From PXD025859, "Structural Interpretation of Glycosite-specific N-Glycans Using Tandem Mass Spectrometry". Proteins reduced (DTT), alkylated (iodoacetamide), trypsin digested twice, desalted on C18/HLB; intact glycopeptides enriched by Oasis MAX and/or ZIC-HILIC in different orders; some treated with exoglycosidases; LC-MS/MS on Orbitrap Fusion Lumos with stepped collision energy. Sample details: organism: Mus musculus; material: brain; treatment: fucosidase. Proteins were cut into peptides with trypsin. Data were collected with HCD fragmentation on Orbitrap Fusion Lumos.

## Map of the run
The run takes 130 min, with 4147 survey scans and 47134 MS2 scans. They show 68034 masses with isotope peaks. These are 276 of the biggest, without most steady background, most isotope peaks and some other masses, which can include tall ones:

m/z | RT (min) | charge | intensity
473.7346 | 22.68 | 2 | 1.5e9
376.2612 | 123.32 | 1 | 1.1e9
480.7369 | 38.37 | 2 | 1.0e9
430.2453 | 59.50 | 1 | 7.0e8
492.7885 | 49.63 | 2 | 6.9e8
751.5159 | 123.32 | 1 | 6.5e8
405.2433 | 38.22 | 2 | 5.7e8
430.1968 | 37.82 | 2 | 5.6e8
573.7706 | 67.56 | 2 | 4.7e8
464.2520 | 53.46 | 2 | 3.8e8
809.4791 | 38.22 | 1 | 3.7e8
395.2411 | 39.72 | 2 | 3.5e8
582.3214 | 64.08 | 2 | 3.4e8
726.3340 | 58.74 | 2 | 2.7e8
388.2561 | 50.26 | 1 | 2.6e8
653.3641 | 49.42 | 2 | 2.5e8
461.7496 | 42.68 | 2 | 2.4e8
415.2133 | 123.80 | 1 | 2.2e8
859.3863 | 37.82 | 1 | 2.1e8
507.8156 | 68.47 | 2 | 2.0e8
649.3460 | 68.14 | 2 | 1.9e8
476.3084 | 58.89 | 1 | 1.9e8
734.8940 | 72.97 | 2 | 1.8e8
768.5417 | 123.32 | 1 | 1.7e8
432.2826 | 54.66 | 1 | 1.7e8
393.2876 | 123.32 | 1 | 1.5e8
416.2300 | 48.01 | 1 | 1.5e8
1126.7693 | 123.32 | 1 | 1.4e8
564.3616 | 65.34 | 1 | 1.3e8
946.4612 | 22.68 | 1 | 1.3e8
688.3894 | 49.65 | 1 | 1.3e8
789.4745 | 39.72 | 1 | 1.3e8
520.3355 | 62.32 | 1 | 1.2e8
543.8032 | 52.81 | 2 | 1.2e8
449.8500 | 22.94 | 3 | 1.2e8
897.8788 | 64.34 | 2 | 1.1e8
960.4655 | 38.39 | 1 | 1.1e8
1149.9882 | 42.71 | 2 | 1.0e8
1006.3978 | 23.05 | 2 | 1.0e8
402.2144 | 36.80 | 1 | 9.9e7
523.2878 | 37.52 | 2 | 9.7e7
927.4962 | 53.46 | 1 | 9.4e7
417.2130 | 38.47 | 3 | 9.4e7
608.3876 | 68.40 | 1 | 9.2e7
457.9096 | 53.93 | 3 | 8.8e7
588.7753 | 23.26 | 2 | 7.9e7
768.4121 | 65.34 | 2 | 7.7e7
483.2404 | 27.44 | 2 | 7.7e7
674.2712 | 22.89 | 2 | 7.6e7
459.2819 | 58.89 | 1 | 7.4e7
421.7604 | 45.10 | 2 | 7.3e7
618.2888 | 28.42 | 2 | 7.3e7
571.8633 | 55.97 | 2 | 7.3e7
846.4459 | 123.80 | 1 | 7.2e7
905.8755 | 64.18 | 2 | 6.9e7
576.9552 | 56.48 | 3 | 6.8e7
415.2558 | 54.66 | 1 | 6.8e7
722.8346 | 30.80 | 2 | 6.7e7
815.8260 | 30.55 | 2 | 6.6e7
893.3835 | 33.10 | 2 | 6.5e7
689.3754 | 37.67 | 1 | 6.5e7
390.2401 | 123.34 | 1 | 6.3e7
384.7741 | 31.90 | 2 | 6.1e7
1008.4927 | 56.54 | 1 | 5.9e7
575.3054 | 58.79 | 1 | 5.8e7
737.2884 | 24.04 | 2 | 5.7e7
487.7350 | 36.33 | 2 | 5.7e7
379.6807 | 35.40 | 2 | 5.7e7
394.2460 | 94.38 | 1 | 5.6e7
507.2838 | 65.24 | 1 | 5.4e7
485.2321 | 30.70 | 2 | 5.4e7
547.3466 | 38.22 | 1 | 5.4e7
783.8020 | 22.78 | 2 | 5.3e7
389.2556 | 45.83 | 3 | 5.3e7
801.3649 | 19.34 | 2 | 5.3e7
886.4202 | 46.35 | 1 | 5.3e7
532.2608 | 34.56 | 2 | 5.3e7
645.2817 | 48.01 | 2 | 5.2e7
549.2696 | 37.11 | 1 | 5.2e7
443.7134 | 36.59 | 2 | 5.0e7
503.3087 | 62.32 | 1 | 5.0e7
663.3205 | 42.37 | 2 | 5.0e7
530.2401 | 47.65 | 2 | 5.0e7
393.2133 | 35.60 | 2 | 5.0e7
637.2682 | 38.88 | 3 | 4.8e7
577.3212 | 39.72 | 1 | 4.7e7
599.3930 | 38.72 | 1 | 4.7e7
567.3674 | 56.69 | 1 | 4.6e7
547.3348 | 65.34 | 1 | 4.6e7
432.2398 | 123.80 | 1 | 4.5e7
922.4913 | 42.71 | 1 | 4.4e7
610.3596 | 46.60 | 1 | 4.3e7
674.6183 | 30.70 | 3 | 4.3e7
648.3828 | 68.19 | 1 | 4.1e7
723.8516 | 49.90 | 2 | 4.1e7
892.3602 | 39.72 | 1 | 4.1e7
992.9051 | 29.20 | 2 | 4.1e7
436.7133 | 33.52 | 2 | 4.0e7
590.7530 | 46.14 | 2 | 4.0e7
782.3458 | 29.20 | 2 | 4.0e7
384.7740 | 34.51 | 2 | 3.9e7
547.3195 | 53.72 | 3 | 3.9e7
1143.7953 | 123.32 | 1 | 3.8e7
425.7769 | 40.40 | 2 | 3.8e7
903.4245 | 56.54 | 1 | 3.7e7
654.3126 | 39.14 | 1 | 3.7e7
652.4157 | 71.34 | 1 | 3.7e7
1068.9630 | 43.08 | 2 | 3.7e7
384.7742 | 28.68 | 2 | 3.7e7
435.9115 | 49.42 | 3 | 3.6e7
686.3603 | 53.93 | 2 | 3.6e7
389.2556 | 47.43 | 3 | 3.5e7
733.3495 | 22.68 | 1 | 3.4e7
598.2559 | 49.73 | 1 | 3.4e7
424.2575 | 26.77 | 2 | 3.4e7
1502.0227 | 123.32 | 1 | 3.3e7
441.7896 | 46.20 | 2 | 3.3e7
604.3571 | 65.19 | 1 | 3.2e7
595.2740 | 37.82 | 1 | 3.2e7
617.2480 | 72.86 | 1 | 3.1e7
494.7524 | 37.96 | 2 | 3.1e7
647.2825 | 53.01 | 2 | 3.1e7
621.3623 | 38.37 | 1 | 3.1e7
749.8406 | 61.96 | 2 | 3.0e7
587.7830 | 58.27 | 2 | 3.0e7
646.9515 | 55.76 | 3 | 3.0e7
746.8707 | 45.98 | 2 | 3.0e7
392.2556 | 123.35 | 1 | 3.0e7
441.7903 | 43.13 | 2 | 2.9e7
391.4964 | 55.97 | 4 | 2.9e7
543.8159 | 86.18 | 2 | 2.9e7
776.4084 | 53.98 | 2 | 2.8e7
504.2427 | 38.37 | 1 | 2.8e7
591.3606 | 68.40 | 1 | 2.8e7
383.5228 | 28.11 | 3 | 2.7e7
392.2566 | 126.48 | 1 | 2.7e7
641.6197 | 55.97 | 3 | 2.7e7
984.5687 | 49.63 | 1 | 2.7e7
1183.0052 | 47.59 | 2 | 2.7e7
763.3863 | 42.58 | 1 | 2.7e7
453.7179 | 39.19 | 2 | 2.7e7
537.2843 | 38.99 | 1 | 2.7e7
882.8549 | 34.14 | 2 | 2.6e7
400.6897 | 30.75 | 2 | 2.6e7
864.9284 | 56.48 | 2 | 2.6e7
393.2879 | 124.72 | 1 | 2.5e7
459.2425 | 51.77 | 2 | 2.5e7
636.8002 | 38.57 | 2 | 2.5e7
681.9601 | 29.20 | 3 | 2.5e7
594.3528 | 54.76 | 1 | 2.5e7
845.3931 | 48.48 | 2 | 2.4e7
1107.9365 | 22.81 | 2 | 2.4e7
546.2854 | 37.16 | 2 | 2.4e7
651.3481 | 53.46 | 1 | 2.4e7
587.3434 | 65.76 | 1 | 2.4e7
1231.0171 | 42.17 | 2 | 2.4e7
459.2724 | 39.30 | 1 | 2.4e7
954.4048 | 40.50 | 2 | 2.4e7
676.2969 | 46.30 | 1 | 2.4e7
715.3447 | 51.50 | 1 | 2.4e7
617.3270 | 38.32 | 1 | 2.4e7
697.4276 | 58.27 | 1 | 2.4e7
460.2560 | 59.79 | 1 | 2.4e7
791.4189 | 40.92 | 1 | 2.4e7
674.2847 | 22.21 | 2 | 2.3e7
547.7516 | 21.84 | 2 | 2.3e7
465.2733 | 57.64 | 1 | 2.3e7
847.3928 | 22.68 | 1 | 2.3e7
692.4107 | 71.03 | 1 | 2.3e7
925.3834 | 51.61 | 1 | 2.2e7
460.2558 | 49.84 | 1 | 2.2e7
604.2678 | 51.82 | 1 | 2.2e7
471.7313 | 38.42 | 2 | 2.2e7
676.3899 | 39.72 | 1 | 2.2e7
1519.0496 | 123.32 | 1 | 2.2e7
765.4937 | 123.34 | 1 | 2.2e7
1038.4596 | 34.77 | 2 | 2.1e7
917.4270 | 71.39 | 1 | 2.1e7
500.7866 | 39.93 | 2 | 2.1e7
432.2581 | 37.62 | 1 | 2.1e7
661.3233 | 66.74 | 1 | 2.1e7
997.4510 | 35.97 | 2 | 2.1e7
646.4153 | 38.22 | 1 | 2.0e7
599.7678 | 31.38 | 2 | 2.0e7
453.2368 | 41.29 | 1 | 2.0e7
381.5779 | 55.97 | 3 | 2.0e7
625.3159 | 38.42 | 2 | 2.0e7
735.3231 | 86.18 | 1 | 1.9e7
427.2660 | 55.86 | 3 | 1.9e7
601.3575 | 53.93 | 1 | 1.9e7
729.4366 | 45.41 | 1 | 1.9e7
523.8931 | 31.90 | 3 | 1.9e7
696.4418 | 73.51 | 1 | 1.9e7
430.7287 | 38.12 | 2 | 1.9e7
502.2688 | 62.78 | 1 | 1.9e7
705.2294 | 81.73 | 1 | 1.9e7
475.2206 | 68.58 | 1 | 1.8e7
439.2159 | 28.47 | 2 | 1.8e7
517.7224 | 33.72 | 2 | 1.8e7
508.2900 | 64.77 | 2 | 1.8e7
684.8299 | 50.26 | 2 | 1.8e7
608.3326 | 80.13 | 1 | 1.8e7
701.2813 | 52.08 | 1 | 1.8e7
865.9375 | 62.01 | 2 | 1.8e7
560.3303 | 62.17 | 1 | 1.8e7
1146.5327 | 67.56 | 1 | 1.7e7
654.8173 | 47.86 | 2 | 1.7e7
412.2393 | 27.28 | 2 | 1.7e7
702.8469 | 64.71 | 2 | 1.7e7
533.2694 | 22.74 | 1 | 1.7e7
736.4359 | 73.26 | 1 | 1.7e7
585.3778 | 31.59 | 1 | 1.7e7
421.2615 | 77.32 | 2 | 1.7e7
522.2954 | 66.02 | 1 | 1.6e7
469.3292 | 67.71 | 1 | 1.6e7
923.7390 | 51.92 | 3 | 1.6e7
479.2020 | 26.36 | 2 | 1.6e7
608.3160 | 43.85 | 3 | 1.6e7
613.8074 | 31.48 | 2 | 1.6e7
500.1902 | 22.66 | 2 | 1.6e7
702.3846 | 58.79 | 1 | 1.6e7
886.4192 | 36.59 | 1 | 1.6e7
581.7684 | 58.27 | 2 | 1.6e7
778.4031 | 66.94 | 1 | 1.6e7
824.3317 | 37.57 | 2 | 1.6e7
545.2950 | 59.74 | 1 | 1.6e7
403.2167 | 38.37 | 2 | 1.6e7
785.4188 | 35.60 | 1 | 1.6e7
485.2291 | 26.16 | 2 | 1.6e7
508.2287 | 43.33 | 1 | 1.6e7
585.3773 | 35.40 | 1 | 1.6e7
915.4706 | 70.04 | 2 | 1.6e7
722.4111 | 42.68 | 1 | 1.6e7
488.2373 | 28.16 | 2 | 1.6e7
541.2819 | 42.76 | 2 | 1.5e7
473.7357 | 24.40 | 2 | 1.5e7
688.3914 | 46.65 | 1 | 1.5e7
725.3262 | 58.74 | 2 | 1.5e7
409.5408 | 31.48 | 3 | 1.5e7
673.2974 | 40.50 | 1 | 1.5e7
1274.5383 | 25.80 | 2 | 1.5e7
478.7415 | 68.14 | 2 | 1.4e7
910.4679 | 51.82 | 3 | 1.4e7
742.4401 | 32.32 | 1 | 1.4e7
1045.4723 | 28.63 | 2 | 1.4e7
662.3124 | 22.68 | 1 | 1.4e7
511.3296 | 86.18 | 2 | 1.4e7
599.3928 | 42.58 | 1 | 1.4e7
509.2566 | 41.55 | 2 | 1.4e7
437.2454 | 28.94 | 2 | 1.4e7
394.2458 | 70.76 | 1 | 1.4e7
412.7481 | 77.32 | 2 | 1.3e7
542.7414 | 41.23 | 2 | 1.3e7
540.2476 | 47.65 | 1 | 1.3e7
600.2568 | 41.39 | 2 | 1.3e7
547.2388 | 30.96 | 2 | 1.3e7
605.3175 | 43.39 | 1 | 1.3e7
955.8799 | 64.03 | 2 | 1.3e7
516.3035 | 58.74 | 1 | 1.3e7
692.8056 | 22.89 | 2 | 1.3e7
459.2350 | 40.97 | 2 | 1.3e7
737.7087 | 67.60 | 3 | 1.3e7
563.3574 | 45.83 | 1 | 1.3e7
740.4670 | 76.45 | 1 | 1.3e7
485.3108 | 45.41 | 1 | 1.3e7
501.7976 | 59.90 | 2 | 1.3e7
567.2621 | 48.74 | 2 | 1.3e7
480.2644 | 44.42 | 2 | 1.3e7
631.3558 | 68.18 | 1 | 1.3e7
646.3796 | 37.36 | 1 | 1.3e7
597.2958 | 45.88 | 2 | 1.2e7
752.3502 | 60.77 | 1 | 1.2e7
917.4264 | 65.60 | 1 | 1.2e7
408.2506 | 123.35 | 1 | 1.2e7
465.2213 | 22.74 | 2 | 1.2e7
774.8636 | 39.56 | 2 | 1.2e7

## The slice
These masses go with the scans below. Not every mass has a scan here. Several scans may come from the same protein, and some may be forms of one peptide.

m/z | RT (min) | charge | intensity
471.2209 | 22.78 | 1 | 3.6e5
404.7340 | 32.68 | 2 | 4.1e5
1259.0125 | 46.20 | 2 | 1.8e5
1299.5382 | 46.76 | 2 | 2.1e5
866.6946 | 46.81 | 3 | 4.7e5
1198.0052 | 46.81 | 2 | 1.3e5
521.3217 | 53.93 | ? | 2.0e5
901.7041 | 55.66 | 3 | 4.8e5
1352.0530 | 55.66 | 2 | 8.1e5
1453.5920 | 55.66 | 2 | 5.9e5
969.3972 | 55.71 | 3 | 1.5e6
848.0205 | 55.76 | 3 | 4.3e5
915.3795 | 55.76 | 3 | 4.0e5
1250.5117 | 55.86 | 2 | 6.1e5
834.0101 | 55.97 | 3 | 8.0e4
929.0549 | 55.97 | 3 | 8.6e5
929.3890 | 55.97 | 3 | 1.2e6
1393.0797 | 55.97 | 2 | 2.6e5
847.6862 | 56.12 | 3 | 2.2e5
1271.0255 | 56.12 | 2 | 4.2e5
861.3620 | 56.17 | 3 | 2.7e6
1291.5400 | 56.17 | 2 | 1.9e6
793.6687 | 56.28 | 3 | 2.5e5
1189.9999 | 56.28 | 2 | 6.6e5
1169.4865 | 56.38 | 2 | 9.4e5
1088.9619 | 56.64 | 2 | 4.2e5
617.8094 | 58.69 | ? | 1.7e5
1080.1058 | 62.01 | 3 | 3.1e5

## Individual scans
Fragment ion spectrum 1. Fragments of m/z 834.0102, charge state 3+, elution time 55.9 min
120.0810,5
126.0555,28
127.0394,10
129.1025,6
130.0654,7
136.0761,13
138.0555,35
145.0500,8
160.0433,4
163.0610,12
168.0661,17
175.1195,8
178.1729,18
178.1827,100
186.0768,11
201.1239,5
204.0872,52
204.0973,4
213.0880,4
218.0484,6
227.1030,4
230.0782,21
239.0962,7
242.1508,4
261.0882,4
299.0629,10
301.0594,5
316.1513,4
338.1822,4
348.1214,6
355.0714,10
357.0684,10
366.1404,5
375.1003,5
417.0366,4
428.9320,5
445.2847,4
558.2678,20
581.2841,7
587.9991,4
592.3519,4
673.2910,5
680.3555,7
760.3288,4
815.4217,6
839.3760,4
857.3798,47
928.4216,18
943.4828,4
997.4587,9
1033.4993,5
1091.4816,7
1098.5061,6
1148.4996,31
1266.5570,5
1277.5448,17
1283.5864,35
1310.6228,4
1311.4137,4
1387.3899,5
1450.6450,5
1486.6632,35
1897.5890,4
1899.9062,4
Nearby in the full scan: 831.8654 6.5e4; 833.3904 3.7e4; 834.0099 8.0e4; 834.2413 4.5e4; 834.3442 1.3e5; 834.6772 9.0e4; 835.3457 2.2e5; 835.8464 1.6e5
Shortlist:
- N[+1216.4229]ATGMEVGWYR (fairly high, 90%)
Protein: Myelin-oligodendrocyte glycoprotein (Mog, Q61885)
Peaks accounted for: 175.1195 -> y1, 338.1822 -> y2, 581.2841 -> y4, 680.3555 -> y5, 997.4587 -> y8, 1098.5061 -> y9, 760.3288 -> b8, 138.0555 -> oxonium HexNAc fragment, 168.0661 -> oxonium HexNAc-2H2O, 186.0768 -> oxonium HexNAc-H2O, 204.0872 -> oxonium HexNAc, 366.1404 -> oxonium HexHexNAc, 1283.5864 -> Y0, 1486.6632 -> Y1, 136.0761 -> immonium Y

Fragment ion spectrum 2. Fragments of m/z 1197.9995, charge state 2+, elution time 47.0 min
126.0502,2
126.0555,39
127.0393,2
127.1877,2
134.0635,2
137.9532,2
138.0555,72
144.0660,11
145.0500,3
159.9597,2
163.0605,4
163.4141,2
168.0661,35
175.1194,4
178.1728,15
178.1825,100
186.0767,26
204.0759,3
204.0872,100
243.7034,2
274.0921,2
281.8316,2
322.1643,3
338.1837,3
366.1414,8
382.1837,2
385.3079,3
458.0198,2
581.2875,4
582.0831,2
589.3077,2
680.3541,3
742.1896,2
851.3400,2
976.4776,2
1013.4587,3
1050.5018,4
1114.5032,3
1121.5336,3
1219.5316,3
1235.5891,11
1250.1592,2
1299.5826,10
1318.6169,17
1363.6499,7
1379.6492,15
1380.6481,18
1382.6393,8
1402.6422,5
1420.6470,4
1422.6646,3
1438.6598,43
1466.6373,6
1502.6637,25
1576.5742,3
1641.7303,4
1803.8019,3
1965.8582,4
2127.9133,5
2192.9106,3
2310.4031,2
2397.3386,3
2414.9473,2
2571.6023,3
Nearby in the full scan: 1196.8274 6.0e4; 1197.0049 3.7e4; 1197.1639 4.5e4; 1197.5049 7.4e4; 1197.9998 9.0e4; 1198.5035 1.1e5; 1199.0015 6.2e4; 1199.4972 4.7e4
Shortlist:
- N[+1095.3966]ATGM[+15.9949]EVGWYR (fairly high, 90%)
Protein: Myelin-oligodendrocyte glycoprotein (Mog, Q61885)
Peaks accounted for: 175.1194 -> y1, 338.1837 -> y2, 581.2875 -> y4, 680.3541 -> y5, 1013.4587 -> y8, 1114.5032 -> y9, 1050.5018 -> y9-CH4SO, 138.0555 -> oxonium HexNAc fragment, 144.0660 -> oxonium HexNAc fragment, 168.0661 -> oxonium HexNAc-2H2O, 186.0767 -> oxonium HexNAc-H2O, 204.0872 -> oxonium HexNAc, 366.1414 -> oxonium HexHexNAc, 1299.5826 -> Y0, 1502.6637 -> Y1

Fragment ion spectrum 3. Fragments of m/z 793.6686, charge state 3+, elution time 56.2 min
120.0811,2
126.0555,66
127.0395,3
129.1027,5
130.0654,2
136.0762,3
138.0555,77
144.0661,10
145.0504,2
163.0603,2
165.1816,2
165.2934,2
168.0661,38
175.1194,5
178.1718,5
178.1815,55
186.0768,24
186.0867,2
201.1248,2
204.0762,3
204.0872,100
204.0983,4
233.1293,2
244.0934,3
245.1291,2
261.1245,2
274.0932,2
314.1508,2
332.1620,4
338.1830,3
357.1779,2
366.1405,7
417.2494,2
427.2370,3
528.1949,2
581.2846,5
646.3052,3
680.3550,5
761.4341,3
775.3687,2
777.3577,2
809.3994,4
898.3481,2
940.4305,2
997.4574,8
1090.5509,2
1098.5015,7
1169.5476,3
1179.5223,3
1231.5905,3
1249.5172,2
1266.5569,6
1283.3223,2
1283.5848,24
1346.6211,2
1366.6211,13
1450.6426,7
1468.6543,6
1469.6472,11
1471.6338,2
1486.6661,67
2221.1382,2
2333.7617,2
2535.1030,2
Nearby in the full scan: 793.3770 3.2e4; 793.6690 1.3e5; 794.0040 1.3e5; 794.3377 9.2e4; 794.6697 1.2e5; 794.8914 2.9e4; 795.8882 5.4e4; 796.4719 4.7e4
Shortlist:
- N[+1095.3966]ATGMEVGWYR (fairly high, 90%)
Protein: Myelin-oligodendrocyte glycoprotein (Mog, Q61885)
Peaks accounted for: 175.1194 -> y1, 338.1830 -> y2, 581.2846 -> y4, 680.3550 -> y5, 809.3994 -> y6, 940.4305 -> y7, 997.4574 -> y8, 1098.5015 -> y9, 1169.5476 -> y10, 186.0867 -> b2, 332.1620 -> y5-NH3++, 138.0555 -> oxonium HexNAc fragment, 144.0661 -> oxonium HexNAc fragment, 168.0661 -> oxonium HexNAc-2H2O, 186.0768 -> oxonium HexNAc-H2O, 204.0872 -> oxonium HexNAc, 366.1405 -> oxonium HexHexNAc, 528.1949 -> oxonium Hex2HexNAc, 1283.5848 -> Y0, 1486.6661 -> Y1, 136.0762 -> immonium Y

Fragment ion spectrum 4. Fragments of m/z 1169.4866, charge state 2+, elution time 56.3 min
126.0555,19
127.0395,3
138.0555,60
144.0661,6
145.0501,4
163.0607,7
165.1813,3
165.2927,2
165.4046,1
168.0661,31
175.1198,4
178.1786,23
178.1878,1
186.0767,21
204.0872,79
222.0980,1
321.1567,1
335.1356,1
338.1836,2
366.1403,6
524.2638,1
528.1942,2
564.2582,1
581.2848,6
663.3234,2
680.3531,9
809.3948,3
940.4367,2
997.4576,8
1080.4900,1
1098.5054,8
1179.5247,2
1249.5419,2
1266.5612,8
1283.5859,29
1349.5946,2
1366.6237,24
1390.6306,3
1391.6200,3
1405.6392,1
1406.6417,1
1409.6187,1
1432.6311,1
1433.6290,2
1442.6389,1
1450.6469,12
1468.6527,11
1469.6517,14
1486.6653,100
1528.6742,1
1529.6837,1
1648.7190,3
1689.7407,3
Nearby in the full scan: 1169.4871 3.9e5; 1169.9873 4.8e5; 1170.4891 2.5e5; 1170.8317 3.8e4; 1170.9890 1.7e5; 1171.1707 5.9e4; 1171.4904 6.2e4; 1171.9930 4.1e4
Shortlist:
- N[+1054.3700]ATGMEVGWYR (fairly high, 90%)
Protein: Myelin-oligodendrocyte glycoprotein (Mog, Q61885)
Peaks accounted for: 175.1198 -> y1, 338.1836 -> y2, 524.2638 -> y3, 581.2848 -> y4, 680.3531 -> y5, 809.3948 -> y6, 940.4367 -> y7, 997.4576 -> y8, 1098.5054 -> y9, 321.1567 -> y2-NH3, 564.2582 -> y4-NH3, 663.3234 -> y5-NH3, 1080.4900 -> y9-H2O, 138.0555 -> oxonium HexNAc fragment, 144.0661 -> oxonium HexNAc fragment, 168.0661 -> oxonium HexNAc-2H2O, 186.0767 -> oxonium HexNAc-H2O, 204.0872 -> oxonium HexNAc, 366.1403 -> oxonium HexHexNAc, 528.1942 -> oxonium Hex2HexNAc, 1283.5859 -> Y0, 1486.6653 -> Y1, 1689.7407 -> Y2

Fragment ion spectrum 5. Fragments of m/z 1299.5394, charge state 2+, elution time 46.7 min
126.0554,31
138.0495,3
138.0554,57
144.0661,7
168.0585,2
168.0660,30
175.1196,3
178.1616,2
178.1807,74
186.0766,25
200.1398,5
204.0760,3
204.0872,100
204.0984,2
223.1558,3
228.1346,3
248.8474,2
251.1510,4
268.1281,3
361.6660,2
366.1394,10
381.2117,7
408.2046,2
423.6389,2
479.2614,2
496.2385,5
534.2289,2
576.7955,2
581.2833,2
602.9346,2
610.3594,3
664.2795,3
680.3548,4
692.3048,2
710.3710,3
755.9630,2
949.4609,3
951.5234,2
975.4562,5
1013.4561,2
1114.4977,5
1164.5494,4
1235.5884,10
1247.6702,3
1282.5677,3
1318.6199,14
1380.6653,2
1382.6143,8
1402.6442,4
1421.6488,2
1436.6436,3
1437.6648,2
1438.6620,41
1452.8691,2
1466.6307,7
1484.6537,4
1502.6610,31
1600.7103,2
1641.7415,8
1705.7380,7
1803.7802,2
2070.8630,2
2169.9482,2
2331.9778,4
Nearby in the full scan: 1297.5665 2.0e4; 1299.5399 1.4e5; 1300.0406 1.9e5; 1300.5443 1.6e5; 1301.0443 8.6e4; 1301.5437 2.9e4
Shortlist:
- N[+1298.4760]ATGM[+15.9949]EVGWYR (fairly high, 90%)
Protein: Myelin-oligodendrocyte glycoprotein (Mog, Q61885)
Peaks accounted for: 175.1196 -> y1, 581.2833 -> y4, 680.3548 -> y5, 1013.4561 -> y8, 1114.4977 -> y9, 949.4609 -> y8-CH4SO, 138.0554 -> oxonium HexNAc fragment, 144.0661 -> oxonium HexNAc fragment, 168.0660 -> oxonium HexNAc-2H2O, 186.0766 -> oxonium HexNAc-H2O, 204.0872 -> oxonium HexNAc, 366.1394 -> oxonium HexHexNAc, 1502.6610 -> Y1, 1705.7380 -> Y2

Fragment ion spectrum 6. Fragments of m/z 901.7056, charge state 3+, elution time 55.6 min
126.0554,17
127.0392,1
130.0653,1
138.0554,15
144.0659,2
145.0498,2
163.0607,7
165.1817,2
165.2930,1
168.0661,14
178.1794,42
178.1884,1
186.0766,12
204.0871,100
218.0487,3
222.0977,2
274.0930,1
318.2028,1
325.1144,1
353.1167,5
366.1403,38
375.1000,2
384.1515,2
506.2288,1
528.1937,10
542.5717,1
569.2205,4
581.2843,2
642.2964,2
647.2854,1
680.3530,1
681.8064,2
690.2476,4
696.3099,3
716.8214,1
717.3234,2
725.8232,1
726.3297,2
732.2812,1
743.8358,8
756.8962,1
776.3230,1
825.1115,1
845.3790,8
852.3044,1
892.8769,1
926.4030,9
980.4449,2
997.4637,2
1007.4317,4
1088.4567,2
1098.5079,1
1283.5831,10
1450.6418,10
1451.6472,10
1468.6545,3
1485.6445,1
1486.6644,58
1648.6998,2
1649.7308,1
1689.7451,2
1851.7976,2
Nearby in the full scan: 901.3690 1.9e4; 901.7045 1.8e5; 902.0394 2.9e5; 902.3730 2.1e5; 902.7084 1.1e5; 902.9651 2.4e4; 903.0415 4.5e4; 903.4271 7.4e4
Shortlist:
- N[+1419.5022]ATGMEVGWYR (fairly high, 90%)
Protein: Myelin-oligodendrocyte glycoprotein (Mog, Q61885)
Peaks accounted for: 581.2843 -> y4, 680.3530 -> y5, 997.4637 -> y8, 1098.5079 -> y9, 980.4449 -> y8-NH3, 138.0554 -> oxonium HexNAc fragment, 144.0659 -> oxonium HexNAc fragment, 168.0661 -> oxonium HexNAc-2H2O, 186.0766 -> oxonium HexNAc-H2O, 204.0871 -> oxonium HexNAc, 366.1403 -> oxonium HexHexNAc, 528.1937 -> oxonium Hex2HexNAc, 642.2964 -> Y0++, 743.8358 -> Y1++, 845.3790 -> Y2++, 926.4030 -> Y3++, 1007.4317 -> Y4++, 1088.4567 -> Y5++, 1283.5831 -> Y0, 1486.6644 -> Y1, 1689.7451 -> Y2, 1851.7976 -> Y3

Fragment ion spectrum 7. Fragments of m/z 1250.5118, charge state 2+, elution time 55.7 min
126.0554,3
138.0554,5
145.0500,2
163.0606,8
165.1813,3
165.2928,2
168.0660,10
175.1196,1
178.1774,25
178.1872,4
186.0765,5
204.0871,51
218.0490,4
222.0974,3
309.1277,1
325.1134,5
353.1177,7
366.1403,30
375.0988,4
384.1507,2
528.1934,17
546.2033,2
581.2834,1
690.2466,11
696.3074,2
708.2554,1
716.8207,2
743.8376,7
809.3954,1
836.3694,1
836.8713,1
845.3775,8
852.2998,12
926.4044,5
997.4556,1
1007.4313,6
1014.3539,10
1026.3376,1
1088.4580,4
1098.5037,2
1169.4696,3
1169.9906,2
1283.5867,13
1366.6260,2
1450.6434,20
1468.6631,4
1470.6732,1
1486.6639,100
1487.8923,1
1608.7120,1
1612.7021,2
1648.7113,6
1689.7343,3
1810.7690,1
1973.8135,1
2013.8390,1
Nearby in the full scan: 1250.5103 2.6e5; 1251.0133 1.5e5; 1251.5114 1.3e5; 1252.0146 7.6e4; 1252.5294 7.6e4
Shortlist:
- N[+1216.4229]ATGMEVGWYR (fairly high, 90%)
Protein: Myelin-oligodendrocyte glycoprotein (Mog, Q61885)
Peaks accounted for: 175.1196 -> y1, 581.2834 -> y4, 809.3954 -> y6, 997.4556 -> y8, 1098.5037 -> y9, 138.0554 -> oxonium HexNAc fragment, 168.0660 -> oxonium HexNAc-2H2O, 186.0765 -> oxonium HexNAc-H2O, 204.0871 -> oxonium HexNAc, 366.1403 -> oxonium HexHexNAc, 528.1934 -> oxonium Hex2HexNAc, 743.8376 -> Y1++, 845.3775 -> Y2++, 926.4044 -> Y3++, 1007.4313 -> Y4++, 1088.4580 -> Y5++, 1283.5867 -> Y0, 1486.6639 -> Y1, 1689.7343 -> Y2, 2013.8390 -> Y4

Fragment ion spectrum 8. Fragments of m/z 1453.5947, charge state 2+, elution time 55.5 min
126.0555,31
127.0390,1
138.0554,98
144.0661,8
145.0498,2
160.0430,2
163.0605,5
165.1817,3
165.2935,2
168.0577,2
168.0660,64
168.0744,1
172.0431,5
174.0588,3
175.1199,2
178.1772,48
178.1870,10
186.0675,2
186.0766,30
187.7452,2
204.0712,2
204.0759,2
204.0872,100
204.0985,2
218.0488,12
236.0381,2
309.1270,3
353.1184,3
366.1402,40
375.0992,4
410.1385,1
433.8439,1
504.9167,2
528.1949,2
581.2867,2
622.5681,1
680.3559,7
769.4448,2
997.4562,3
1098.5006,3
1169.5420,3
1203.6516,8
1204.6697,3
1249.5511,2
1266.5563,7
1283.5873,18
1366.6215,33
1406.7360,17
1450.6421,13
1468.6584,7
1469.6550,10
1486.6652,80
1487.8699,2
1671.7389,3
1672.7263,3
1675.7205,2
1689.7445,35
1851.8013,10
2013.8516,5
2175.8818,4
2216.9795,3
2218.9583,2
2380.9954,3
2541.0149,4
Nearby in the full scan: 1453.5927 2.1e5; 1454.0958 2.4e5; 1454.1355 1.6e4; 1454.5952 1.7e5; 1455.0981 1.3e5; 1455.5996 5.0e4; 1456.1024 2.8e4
Shortlist:
- N[+1622.5816]ATGMEVGWYR (fairly high, 90%)
Protein: Myelin-oligodendrocyte glycoprotein (Mog, Q61885)
Peaks accounted for: 175.1199 -> y1, 581.2867 -> y4, 680.3559 -> y5, 997.4562 -> y8, 1098.5006 -> y9, 1169.5420 -> y10, 168.0744 -> b2-H2O, 138.0554 -> oxonium HexNAc fragment, 144.0661 -> oxonium HexNAc fragment, 168.0660 -> oxonium HexNAc-2H2O, 186.0766 -> oxonium HexNAc-H2O, 204.0872 -> oxonium HexNAc, 366.1402 -> oxonium HexHexNAc, 528.1949 -> oxonium Hex2HexNAc, 1283.5873 -> Y0, 1486.6652 -> Y1, 1689.7445 -> Y2, 1851.8013 -> Y3, 2013.8516 -> Y4, 2175.8818 -> Y5

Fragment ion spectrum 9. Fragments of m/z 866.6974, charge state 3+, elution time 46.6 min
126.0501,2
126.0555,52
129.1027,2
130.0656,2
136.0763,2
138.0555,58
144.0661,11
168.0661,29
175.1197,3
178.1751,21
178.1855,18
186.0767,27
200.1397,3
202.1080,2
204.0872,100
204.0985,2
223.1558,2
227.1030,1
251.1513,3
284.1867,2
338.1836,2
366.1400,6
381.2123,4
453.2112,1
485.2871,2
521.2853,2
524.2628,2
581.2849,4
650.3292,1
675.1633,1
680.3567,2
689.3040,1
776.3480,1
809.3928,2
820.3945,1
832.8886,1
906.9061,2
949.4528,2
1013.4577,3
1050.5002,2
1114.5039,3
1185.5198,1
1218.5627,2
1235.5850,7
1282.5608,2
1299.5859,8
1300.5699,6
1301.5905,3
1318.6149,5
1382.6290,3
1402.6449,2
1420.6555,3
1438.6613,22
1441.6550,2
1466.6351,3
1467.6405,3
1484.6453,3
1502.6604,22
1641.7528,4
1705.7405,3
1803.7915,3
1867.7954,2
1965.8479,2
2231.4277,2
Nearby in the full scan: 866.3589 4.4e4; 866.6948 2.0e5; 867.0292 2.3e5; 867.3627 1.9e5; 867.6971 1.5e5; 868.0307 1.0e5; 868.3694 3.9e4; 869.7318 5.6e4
Shortlist:
- NATGM[+15.9949]EVGWYR with an N-glycan of about 1298 Da, composition not settled (fairly high, 90%)
Protein: Myelin-oligodendrocyte glycoprotein (Mog, Q61885)
Peaks accounted for: 175.1197 -> y1, 338.1836 -> y2, 524.2628 -> y3, 581.2849 -> y4, 680.3567 -> y5, 809.3928 -> y6, 1013.4577 -> y8, 1114.5039 -> y9, 949.4528 -> y8-CH4SO, 1050.5002 -> y9-CH4SO, 138.0555 -> oxonium HexNAc fragment, 144.0661 -> oxonium HexNAc fragment, 168.0661 -> oxonium HexNAc-2H2O, 186.0767 -> oxonium HexNAc-H2O, 204.0872 -> oxonium HexNAc, 366.1400 -> oxonium HexHexNAc, 1299.5859 -> Y0, 1502.6604 -> Y1, 1705.7405 -> Y2, 1867.7954 -> Y3, 136.0763 -> immonium Y

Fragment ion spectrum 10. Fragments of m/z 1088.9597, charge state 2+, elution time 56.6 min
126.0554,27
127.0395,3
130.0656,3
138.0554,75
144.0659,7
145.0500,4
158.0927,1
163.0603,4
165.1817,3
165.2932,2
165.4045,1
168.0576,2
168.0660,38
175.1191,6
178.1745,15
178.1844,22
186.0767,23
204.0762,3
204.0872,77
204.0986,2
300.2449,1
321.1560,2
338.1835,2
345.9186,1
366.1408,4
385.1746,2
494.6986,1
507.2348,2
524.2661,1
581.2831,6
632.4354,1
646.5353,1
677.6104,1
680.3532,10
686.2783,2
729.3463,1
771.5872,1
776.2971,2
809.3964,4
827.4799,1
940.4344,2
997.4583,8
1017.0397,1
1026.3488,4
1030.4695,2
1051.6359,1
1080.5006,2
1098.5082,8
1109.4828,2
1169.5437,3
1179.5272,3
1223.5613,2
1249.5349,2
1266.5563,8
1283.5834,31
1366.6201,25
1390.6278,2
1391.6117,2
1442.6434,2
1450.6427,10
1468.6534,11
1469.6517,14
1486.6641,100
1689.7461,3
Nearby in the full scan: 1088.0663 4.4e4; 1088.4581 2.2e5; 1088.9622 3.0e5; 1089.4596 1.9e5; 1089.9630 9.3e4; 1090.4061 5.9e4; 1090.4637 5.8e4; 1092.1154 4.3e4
Shortlist:
- N[+892.3172]ATGMEVGWYR as its M+1 isotope (fairly high, 90%)
Protein: Myelin-oligodendrocyte glycoprotein (Mog, Q61885)
Peaks accounted for: 175.1191 -> y1, 338.1835 -> y2, 524.2661 -> y3, 581.2831 -> y4, 680.3532 -> y5, 809.3964 -> y6, 940.4344 -> y7, 997.4583 -> y8, 1098.5082 -> y9, 1169.5437 -> y10, 1109.4828 -> b10, 321.1560 -> y2-NH3, 507.2348 -> y3-NH3, 1080.5006 -> y9-H2O, 686.2783 -> b7-NH3, 158.0927 -> a2, 138.0554 -> oxonium HexNAc fragment, 144.0659 -> oxonium HexNAc fragment, 168.0660 -> oxonium HexNAc-2H2O, 186.0767 -> oxonium HexNAc-H2O, 204.0872 -> oxonium HexNAc, 366.1408 -> oxonium HexHexNAc, 1283.5834 -> Y0, 1486.6641 -> Y1, 1689.7461 -> Y2

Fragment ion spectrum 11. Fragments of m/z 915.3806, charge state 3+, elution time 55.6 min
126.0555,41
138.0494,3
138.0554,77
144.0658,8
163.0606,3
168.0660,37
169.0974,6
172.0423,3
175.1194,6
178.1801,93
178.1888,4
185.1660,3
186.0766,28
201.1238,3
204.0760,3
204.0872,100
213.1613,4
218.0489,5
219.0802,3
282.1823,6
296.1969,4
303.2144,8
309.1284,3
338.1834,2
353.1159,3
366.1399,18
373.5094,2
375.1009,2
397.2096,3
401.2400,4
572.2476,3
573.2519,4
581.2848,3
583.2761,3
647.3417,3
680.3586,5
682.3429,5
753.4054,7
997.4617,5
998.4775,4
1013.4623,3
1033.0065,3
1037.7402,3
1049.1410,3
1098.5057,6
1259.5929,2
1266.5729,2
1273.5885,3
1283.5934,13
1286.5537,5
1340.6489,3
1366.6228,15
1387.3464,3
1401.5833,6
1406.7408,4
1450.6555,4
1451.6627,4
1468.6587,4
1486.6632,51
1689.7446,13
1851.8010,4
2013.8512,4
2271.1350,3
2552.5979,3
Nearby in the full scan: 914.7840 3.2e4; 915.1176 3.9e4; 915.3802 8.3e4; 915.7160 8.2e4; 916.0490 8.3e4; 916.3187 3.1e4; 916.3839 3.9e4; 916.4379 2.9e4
Shortlist:
- N[+1460.5288]ATGMEVGWYR (fairly high, 90%)
Protein: Myelin-oligodendrocyte glycoprotein (Mog, Q61885)
Peaks accounted for: 175.1194 -> y1, 338.1834 -> y2, 581.2848 -> y4, 680.3586 -> y5, 997.4617 -> y8, 1098.5057 -> y9, 138.0554 -> oxonium HexNAc fragment, 144.0658 -> oxonium HexNAc fragment, 168.0660 -> oxonium HexNAc-2H2O, 186.0766 -> oxonium HexNAc-H2O, 204.0872 -> oxonium HexNAc, 366.1399 -> oxonium HexHexNAc, 1283.5934 -> Y0, 1486.6632 -> Y1, 1689.7446 -> Y2, 1851.8010 -> Y3, 2013.8512 -> Y4

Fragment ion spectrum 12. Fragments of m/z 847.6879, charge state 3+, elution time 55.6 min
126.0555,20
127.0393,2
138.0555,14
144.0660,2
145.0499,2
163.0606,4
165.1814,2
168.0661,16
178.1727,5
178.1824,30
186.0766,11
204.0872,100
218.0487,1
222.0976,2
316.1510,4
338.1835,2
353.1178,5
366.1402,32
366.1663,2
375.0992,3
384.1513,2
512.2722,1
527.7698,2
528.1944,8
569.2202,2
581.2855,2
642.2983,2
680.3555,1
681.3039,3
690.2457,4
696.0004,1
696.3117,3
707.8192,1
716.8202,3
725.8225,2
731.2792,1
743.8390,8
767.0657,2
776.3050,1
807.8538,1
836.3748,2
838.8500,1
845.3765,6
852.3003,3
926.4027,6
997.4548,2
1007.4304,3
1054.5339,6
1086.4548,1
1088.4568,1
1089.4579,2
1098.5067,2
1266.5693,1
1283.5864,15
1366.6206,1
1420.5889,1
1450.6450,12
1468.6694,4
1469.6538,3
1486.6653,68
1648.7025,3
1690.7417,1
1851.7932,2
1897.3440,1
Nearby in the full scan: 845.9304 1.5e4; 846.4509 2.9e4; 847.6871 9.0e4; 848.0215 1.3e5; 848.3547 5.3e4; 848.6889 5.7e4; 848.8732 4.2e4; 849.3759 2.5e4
Shortlist:
- N[+1257.4494]ATGMEVGWYR (fairly high, 90%)
Protein: Myelin-oligodendrocyte glycoprotein (Mog, Q61885)
Peaks accounted for: 338.1835 -> y2, 581.2855 -> y4, 680.3555 -> y5, 997.4548 -> y8, 1098.5067 -> y9, 138.0555 -> oxonium HexNAc fragment, 144.0660 -> oxonium HexNAc fragment, 168.0661 -> oxonium HexNAc-2H2O, 186.0766 -> oxonium HexNAc-H2O, 204.0872 -> oxonium HexNAc, 366.1402 -> oxonium HexHexNAc, 528.1944 -> oxonium Hex2HexNAc, 642.2983 -> Y0++, 743.8390 -> Y1++, 845.3765 -> Y2++, 926.4027 -> Y3++, 1007.4304 -> Y4++, 1088.4568 -> Y5++, 1283.5864 -> Y0, 1486.6653 -> Y1, 1851.7932 -> Y3

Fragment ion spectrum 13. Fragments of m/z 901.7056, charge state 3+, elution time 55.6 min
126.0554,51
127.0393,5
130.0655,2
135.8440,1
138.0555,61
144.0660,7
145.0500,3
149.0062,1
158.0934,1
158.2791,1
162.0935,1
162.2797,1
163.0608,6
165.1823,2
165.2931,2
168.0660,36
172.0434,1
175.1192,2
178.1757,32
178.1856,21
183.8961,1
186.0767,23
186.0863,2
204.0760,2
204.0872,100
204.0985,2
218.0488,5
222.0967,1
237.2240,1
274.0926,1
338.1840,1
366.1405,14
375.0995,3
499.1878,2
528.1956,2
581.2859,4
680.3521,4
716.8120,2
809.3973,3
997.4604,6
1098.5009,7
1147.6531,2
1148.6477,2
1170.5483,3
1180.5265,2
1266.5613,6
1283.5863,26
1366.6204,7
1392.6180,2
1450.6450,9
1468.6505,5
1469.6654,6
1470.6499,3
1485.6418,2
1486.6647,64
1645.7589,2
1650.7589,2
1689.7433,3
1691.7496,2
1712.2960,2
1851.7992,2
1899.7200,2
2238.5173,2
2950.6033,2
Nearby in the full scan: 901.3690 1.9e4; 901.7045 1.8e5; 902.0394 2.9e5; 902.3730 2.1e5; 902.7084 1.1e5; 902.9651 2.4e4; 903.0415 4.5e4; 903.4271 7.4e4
Shortlist:
- N[+1419.5022]ATGMEVGWYR (fairly high, 90%)
Protein: Myelin-oligodendrocyte glycoprotein (Mog, Q61885)
Peaks accounted for: 175.1192 -> y1, 338.1840 -> y2, 581.2859 -> y4, 680.3521 -> y5, 809.3973 -> y6, 997.4604 -> y8, 1098.5009 -> y9, 186.0863 -> b2, 158.0934 -> a2, 138.0555 -> oxonium HexNAc fragment, 144.0660 -> oxonium HexNAc fragment, 168.0660 -> oxonium HexNAc-2H2O, 186.0767 -> oxonium HexNAc-H2O, 204.0872 -> oxonium HexNAc, 366.1405 -> oxonium HexHexNAc, 528.1956 -> oxonium Hex2HexNAc, 1283.5863 -> Y0, 1486.6647 -> Y1, 1689.7433 -> Y2, 1851.7992 -> Y3

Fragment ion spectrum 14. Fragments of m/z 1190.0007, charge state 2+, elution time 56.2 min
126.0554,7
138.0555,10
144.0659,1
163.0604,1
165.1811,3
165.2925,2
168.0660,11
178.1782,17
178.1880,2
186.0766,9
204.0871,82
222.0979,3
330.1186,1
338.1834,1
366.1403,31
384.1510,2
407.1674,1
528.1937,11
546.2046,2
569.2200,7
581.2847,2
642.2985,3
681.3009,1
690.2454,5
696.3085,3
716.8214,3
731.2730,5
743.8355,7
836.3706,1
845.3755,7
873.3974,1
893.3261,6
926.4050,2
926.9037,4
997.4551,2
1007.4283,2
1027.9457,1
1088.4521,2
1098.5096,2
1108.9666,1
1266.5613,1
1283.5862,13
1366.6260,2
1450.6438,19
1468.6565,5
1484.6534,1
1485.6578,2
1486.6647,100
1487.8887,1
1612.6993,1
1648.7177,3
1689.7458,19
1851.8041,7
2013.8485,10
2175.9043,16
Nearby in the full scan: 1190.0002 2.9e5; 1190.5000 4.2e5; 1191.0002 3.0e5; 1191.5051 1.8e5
Shortlist:
- N[+1095.3966]ATGMEVGWYR (fairly high, 90%)
Protein: Myelin-oligodendrocyte glycoprotein (Mog, Q61885)
Peaks accounted for: 338.1834 -> y2, 581.2847 -> y4, 997.4551 -> y8, 1098.5096 -> y9, 138.0555 -> oxonium HexNAc fragment, 144.0659 -> oxonium HexNAc fragment, 168.0660 -> oxonium HexNAc-2H2O, 186.0766 -> oxonium HexNAc-H2O, 204.0871 -> oxonium HexNAc, 366.1403 -> oxonium HexHexNAc, 528.1937 -> oxonium Hex2HexNAc, 642.2985 -> Y0++, 743.8355 -> Y1++, 845.3755 -> Y2++, 926.4050 -> Y3++, 1007.4283 -> Y4++, 1088.4521 -> Y5++, 1283.5862 -> Y0, 1486.6647 -> Y1, 1689.7458 -> Y2, 1851.8041 -> Y3, 2013.8485 -> Y4, 2175.9043 -> Y5, 926.9037 -> Y3++ isotope

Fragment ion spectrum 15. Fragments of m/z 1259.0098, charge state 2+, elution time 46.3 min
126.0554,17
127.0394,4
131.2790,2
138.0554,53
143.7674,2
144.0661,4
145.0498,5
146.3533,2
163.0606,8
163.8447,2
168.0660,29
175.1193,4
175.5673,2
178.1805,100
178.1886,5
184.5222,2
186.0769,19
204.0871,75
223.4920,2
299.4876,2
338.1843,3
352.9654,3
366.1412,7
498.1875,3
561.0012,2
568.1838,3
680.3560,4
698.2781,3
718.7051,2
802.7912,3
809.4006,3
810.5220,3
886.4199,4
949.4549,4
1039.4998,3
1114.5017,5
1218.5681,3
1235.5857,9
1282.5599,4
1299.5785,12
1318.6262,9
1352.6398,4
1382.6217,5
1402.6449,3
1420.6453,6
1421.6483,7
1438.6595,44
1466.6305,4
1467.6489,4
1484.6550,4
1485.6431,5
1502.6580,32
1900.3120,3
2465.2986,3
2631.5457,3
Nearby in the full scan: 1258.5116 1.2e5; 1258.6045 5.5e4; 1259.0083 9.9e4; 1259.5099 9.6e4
Shortlist:
- N[+1216.4229]ATGM[+15.9949]EVGWYR as its M+1 isotope (fairly high, 90%)
Protein: Myelin-oligodendrocyte glycoprotein (Mog, Q61885)
Peaks accounted for: 175.1193 -> y1, 338.1843 -> y2, 680.3560 -> y5, 809.4006 -> y6, 1114.5017 -> y9, 949.4549 -> y8-CH4SO, 138.0554 -> oxonium HexNAc fragment, 144.0661 -> oxonium HexNAc fragment, 168.0660 -> oxonium HexNAc-2H2O, 186.0769 -> oxonium HexNAc-H2O, 204.0871 -> oxonium HexNAc, 366.1412 -> oxonium HexHexNAc, 1299.5785 -> Y0, 1502.6580 -> Y1

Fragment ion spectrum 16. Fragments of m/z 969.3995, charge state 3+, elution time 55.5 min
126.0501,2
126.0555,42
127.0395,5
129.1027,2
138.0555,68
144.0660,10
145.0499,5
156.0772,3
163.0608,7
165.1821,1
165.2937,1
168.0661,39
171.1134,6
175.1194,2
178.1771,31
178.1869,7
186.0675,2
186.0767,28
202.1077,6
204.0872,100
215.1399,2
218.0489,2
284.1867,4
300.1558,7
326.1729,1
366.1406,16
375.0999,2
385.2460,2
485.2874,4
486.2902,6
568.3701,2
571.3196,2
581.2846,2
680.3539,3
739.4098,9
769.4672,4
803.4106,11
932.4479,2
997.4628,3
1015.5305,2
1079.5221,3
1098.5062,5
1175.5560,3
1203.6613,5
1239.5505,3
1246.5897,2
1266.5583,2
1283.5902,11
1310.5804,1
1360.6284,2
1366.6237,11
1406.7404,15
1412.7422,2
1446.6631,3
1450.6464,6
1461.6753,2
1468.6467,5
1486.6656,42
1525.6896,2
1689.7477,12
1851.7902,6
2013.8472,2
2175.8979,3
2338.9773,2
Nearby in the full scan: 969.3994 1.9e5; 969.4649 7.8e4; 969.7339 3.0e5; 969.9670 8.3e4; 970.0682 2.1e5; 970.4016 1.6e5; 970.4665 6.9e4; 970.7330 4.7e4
Shortlist:
- N[+1622.5816]ATGMEVGWYR (fairly high, 90%)
Protein: Myelin-oligodendrocyte glycoprotein (Mog, Q61885)
Peaks accounted for: 175.1194 -> y1, 581.2846 -> y4, 680.3539 -> y5, 997.4628 -> y8, 1098.5062 -> y9, 138.0555 -> oxonium HexNAc fragment, 144.0660 -> oxonium HexNAc fragment, 168.0661 -> oxonium HexNAc-2H2O, 186.0767 -> oxonium HexNAc-H2O, 204.0872 -> oxonium HexNAc, 366.1406 -> oxonium HexHexNAc, 1283.5902 -> Y0, 1486.6656 -> Y1, 1689.7477 -> Y2, 1851.7902 -> Y3, 2013.8472 -> Y4, 2175.8979 -> Y5

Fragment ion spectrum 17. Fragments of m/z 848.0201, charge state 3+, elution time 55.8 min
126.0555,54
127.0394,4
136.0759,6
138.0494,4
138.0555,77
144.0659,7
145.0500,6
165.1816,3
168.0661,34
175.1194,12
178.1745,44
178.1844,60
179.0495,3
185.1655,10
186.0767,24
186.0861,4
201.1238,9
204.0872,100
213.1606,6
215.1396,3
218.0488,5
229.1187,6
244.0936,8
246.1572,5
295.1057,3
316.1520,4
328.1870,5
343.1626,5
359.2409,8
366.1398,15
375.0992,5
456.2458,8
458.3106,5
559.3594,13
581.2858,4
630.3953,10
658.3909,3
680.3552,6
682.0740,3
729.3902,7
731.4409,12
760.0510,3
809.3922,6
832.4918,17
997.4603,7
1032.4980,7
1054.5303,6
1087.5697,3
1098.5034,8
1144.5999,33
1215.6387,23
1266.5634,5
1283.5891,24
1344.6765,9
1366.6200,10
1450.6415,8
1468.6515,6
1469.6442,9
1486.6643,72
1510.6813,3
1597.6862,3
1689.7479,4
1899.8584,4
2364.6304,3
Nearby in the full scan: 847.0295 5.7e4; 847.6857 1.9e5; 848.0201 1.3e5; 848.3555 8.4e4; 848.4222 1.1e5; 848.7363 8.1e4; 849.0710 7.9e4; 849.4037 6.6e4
Shortlist:
- N[+1257.4494]ATGMEVGWYR as its M+1 isotope (fairly high, 90%)
Protein: Myelin-oligodendrocyte glycoprotein (Mog, Q61885)
Peaks accounted for: 175.1194 -> y1, 581.2858 -> y4, 680.3552 -> y5, 809.3922 -> y6, 997.4603 -> y8, 1098.5034 -> y9, 186.0861 -> b2, 138.0555 -> oxonium HexNAc fragment, 144.0659 -> oxonium HexNAc fragment, 168.0661 -> oxonium HexNAc-2H2O, 186.0767 -> oxonium HexNAc-H2O, 204.0872 -> oxonium HexNAc, 366.1398 -> oxonium HexHexNAc, 1283.5891 -> Y0, 1486.6643 -> Y1, 1689.7479 -> Y2, 201.1238 -> internal EV-CO, 229.1187 -> internal EV, 136.0759 -> immonium Y

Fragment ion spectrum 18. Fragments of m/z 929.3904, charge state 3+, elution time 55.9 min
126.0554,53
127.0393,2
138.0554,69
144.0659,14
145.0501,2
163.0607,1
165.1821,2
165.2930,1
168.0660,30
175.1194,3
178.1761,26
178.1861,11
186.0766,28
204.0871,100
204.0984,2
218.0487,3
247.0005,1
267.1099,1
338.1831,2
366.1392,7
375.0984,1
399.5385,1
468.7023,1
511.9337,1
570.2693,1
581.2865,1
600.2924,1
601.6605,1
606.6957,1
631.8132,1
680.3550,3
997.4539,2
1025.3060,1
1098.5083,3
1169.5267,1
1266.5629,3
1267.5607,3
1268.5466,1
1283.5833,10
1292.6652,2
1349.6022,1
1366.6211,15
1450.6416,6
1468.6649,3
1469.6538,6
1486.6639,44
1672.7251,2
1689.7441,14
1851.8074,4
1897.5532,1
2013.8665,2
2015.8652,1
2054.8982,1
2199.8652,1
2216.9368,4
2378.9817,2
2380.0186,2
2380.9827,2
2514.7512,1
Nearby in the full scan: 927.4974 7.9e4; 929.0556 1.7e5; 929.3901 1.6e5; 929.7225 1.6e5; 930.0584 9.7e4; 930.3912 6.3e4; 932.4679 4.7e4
Shortlist:
- N[+1501.5553]ATGMEVGWYR as its M+1 isotope (fairly high, 90%)
Protein: Myelin-oligodendrocyte glycoprotein (Mog, Q61885)
Peaks accounted for: 175.1194 -> y1, 338.1831 -> y2, 581.2865 -> y4, 680.3550 -> y5, 997.4539 -> y8, 1098.5083 -> y9, 1169.5267 -> y10, 138.0554 -> oxonium HexNAc fragment, 144.0659 -> oxonium HexNAc fragment, 168.0660 -> oxonium HexNAc-2H2O, 186.0766 -> oxonium HexNAc-H2O, 204.0871 -> oxonium HexNAc, 366.1392 -> oxonium HexHexNAc, 1283.5833 -> Y0, 1486.6639 -> Y1, 1689.7441 -> Y2, 1851.8074 -> Y3, 2013.8665 -> Y4

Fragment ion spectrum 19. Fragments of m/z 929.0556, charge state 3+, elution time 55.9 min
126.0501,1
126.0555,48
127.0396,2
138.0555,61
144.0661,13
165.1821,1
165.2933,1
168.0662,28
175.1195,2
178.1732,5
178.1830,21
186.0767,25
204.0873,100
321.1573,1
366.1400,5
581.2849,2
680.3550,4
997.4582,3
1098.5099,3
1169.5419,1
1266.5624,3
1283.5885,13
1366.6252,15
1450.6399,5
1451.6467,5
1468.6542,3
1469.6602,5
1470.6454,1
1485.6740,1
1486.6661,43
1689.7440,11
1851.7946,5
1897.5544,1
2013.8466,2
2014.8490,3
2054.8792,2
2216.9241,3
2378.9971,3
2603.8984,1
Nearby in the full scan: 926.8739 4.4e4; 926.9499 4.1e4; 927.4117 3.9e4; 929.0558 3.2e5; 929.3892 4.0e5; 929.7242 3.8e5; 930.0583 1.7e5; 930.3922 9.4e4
Shortlist:
- N[+1501.5553]ATGMEVGWYR (fairly high, 90%)
Protein: Myelin-oligodendrocyte glycoprotein (Mog, Q61885)
Peaks accounted for: 175.1195 -> y1, 581.2849 -> y4, 680.3550 -> y5, 997.4582 -> y8, 1098.5099 -> y9, 1169.5419 -> y10, 321.1573 -> y2-NH3, 138.0555 -> oxonium HexNAc fragment, 144.0661 -> oxonium HexNAc fragment, 168.0662 -> oxonium HexNAc-2H2O, 186.0767 -> oxonium HexNAc-H2O, 204.0873 -> oxonium HexNAc, 366.1400 -> oxonium HexHexNAc, 1283.5885 -> Y0, 1486.6661 -> Y1, 1689.7440 -> Y2, 1851.7946 -> Y3, 2013.8466 -> Y4, 2014.8490 -> Y4 isotope

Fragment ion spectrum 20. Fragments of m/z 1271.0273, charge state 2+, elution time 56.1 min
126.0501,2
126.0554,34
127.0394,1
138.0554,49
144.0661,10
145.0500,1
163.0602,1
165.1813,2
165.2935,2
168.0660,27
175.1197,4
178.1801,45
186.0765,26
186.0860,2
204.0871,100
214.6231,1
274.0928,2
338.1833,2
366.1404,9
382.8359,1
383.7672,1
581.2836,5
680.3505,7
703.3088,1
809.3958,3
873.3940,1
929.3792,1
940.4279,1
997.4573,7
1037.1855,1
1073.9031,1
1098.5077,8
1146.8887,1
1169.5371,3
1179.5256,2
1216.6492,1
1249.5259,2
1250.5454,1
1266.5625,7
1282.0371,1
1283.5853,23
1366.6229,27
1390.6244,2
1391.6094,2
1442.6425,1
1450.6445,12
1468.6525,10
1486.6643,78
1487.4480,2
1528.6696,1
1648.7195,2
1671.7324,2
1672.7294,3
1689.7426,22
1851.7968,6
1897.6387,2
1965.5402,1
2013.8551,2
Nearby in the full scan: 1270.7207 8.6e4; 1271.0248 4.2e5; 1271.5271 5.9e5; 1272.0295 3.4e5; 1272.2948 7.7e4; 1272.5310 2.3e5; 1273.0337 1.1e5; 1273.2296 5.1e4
Shortlist:
- N[+1257.4494]ATGMEVGWYR (fairly high, 90%)
Protein: Myelin-oligodendrocyte glycoprotein (Mog, Q61885)
Peaks accounted for: 175.1197 -> y1, 338.1833 -> y2, 581.2836 -> y4, 680.3505 -> y5, 809.3958 -> y6, 940.4279 -> y7, 997.4573 -> y8, 1098.5077 -> y9, 1169.5371 -> y10, 186.0860 -> b2, 703.3088 -> b7, 929.3792 -> b9-NH3, 138.0554 -> oxonium HexNAc fragment, 144.0661 -> oxonium HexNAc fragment, 168.0660 -> oxonium HexNAc-2H2O, 186.0765 -> oxonium HexNAc-H2O, 204.0871 -> oxonium HexNAc, 366.1404 -> oxonium HexHexNAc, 1283.5853 -> Y0, 1486.6643 -> Y1, 1689.7426 -> Y2, 1851.7968 -> Y3, 2013.8551 -> Y4

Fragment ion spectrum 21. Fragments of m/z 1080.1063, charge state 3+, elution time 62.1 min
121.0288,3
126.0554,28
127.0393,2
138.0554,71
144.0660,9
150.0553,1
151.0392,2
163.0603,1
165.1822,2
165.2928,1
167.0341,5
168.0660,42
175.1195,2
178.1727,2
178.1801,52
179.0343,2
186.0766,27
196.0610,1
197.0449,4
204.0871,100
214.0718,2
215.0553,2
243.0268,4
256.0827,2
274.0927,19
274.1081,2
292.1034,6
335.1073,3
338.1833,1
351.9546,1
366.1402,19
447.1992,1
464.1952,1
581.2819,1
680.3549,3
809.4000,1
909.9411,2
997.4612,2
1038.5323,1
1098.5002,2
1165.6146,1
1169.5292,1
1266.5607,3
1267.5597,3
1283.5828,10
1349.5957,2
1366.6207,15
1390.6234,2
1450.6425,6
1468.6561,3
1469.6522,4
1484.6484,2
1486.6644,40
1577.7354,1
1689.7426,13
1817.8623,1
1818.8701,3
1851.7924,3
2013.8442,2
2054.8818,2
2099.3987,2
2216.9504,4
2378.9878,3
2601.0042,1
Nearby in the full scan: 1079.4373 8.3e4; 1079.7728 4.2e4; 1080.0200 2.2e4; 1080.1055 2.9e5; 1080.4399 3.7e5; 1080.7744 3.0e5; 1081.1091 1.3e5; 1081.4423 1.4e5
Shortlist:
- N[+1954.7036]ATGMEVGWYR (fairly high, 90%)
Protein: Myelin-oligodendrocyte glycoprotein (Mog, Q61885)
Peaks accounted for: 175.1195 -> y1, 338.1833 -> y2, 581.2819 -> y4, 680.3549 -> y5, 809.4000 -> y6, 997.4612 -> y8, 1098.5002 -> y9, 1169.5292 -> y10, 138.0554 -> oxonium HexNAc fragment, 144.0660 -> oxonium HexNAc fragment, 168.0660 -> oxonium HexNAc-2H2O, 186.0766 -> oxonium HexNAc-H2O, 204.0871 -> oxonium HexNAc, 274.0927 -> oxonium NeuAc-H2O, 292.1034 -> oxonium NeuAc, 366.1402 -> oxonium HexHexNAc, 1283.5828 -> Y0, 1486.6644 -> Y1, 1689.7426 -> Y2, 1851.7924 -> Y3, 2013.8442 -> Y4

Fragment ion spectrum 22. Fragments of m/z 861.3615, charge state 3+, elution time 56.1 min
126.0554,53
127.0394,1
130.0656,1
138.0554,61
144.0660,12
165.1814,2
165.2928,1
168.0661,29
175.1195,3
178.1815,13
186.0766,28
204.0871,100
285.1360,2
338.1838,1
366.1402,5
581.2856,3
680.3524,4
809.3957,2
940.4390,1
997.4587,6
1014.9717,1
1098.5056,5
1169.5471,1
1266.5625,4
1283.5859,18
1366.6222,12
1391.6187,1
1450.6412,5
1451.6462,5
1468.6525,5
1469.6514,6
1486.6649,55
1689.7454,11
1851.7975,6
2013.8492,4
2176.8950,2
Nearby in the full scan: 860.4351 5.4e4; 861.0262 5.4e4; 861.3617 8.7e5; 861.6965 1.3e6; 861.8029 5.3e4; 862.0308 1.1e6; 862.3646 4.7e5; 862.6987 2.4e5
Shortlist:
- N[+1298.4760]ATGMEVGWYR (fairly high, 90%)
Protein: Myelin-oligodendrocyte glycoprotein (Mog, Q61885)
Peaks accounted for: 175.1195 -> y1, 338.1838 -> y2, 581.2856 -> y4, 680.3524 -> y5, 809.3957 -> y6, 940.4390 -> y7, 997.4587 -> y8, 1098.5056 -> y9, 1169.5471 -> y10, 138.0554 -> oxonium HexNAc fragment, 144.0660 -> oxonium HexNAc fragment, 168.0661 -> oxonium HexNAc-2H2O, 186.0766 -> oxonium HexNAc-H2O, 204.0871 -> oxonium HexNAc, 366.1402 -> oxonium HexHexNAc, 1283.5859 -> Y0, 1486.6649 -> Y1, 1689.7454 -> Y2, 1851.7975 -> Y3, 2013.8492 -> Y4

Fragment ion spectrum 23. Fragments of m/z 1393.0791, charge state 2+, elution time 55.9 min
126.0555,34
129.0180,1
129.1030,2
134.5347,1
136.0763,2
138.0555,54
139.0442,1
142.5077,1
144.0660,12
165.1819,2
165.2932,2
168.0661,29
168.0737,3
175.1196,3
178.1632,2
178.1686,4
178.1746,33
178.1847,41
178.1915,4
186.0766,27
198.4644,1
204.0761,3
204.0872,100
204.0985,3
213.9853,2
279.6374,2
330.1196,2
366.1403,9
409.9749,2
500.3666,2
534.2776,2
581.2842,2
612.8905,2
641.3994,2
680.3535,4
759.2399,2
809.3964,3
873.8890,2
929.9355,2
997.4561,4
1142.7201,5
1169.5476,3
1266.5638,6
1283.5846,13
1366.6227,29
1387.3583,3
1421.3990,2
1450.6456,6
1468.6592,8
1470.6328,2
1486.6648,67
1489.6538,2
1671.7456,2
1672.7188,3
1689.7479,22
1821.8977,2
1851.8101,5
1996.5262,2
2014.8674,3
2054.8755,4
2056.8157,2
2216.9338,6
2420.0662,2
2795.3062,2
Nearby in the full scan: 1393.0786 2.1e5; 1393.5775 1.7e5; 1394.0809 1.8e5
Shortlist:
- N[+1501.5553]ATGMEVGWYR (fairly high, 90%)
Protein: Myelin-oligodendrocyte glycoprotein (Mog, Q61885)
Peaks accounted for: 175.1196 -> y1, 581.2842 -> y4, 680.3535 -> y5, 809.3964 -> y6, 997.4561 -> y8, 1169.5476 -> y10, 138.0555 -> oxonium HexNAc fragment, 144.0660 -> oxonium HexNAc fragment, 168.0661 -> oxonium HexNAc-2H2O, 186.0766 -> oxonium HexNAc-H2O, 204.0872 -> oxonium HexNAc, 366.1403 -> oxonium HexHexNAc, 1283.5846 -> Y0, 1486.6648 -> Y1, 1689.7479 -> Y2, 1851.8101 -> Y3, 136.0763 -> immonium Y

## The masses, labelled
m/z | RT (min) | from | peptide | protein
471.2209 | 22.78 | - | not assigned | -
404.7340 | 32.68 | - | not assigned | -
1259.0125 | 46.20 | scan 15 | N[+1216.4229]ATGM[+15.9949]EVGWYR as its M+1 isotope | Mog
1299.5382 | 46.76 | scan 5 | N[+1298.4760]ATGM[+15.9949]EVGWYR | Mog
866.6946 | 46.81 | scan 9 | NATGM[+15.9949]EVGWYR plus an N-glycan near 1298 Da; its composition is open | Mog
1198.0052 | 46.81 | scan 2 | N[+1095.3966]ATGM[+15.9949]EVGWYR | Mog
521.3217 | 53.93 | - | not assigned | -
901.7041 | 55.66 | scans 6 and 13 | N[+1419.5022]ATGMEVGWYR | Mog
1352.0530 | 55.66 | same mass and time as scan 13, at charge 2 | N[+1419.5022]ATGMEVGWYR | Mog
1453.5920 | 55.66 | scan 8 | N[+1622.5816]ATGMEVGWYR | Mog
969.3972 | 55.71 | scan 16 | N[+1622.5816]ATGMEVGWYR | Mog
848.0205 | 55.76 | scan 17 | N[+1257.4494]ATGMEVGWYR as its M+1 isotope | Mog
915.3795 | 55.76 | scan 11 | N[+1460.5288]ATGMEVGWYR | Mog
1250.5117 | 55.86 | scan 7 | N[+1216.4229]ATGMEVGWYR | Mog
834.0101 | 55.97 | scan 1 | N[+1216.4229]ATGMEVGWYR | Mog
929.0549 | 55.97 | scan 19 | N[+1501.5553]ATGMEVGWYR | Mog
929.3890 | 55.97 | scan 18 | N[+1501.5553]ATGMEVGWYR as its M+1 isotope | Mog
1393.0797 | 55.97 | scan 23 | N[+1501.5553]ATGMEVGWYR | Mog
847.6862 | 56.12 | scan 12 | N[+1257.4494]ATGMEVGWYR | Mog
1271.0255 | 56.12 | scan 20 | N[+1257.4494]ATGMEVGWYR | Mog
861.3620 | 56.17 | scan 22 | N[+1298.4760]ATGMEVGWYR | Mog
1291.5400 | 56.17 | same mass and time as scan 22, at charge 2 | N[+1298.4760]ATGMEVGWYR | Mog
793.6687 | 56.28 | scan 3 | N[+1095.3966]ATGMEVGWYR | Mog
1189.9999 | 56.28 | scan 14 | N[+1095.3966]ATGMEVGWYR | Mog
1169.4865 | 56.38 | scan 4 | N[+1054.3700]ATGMEVGWYR | Mog
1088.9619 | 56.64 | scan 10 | N[+892.3172]ATGMEVGWYR as its M+1 isotope | Mog
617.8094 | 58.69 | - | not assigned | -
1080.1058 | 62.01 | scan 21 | N[+1954.7036]ATGMEVGWYR | Mog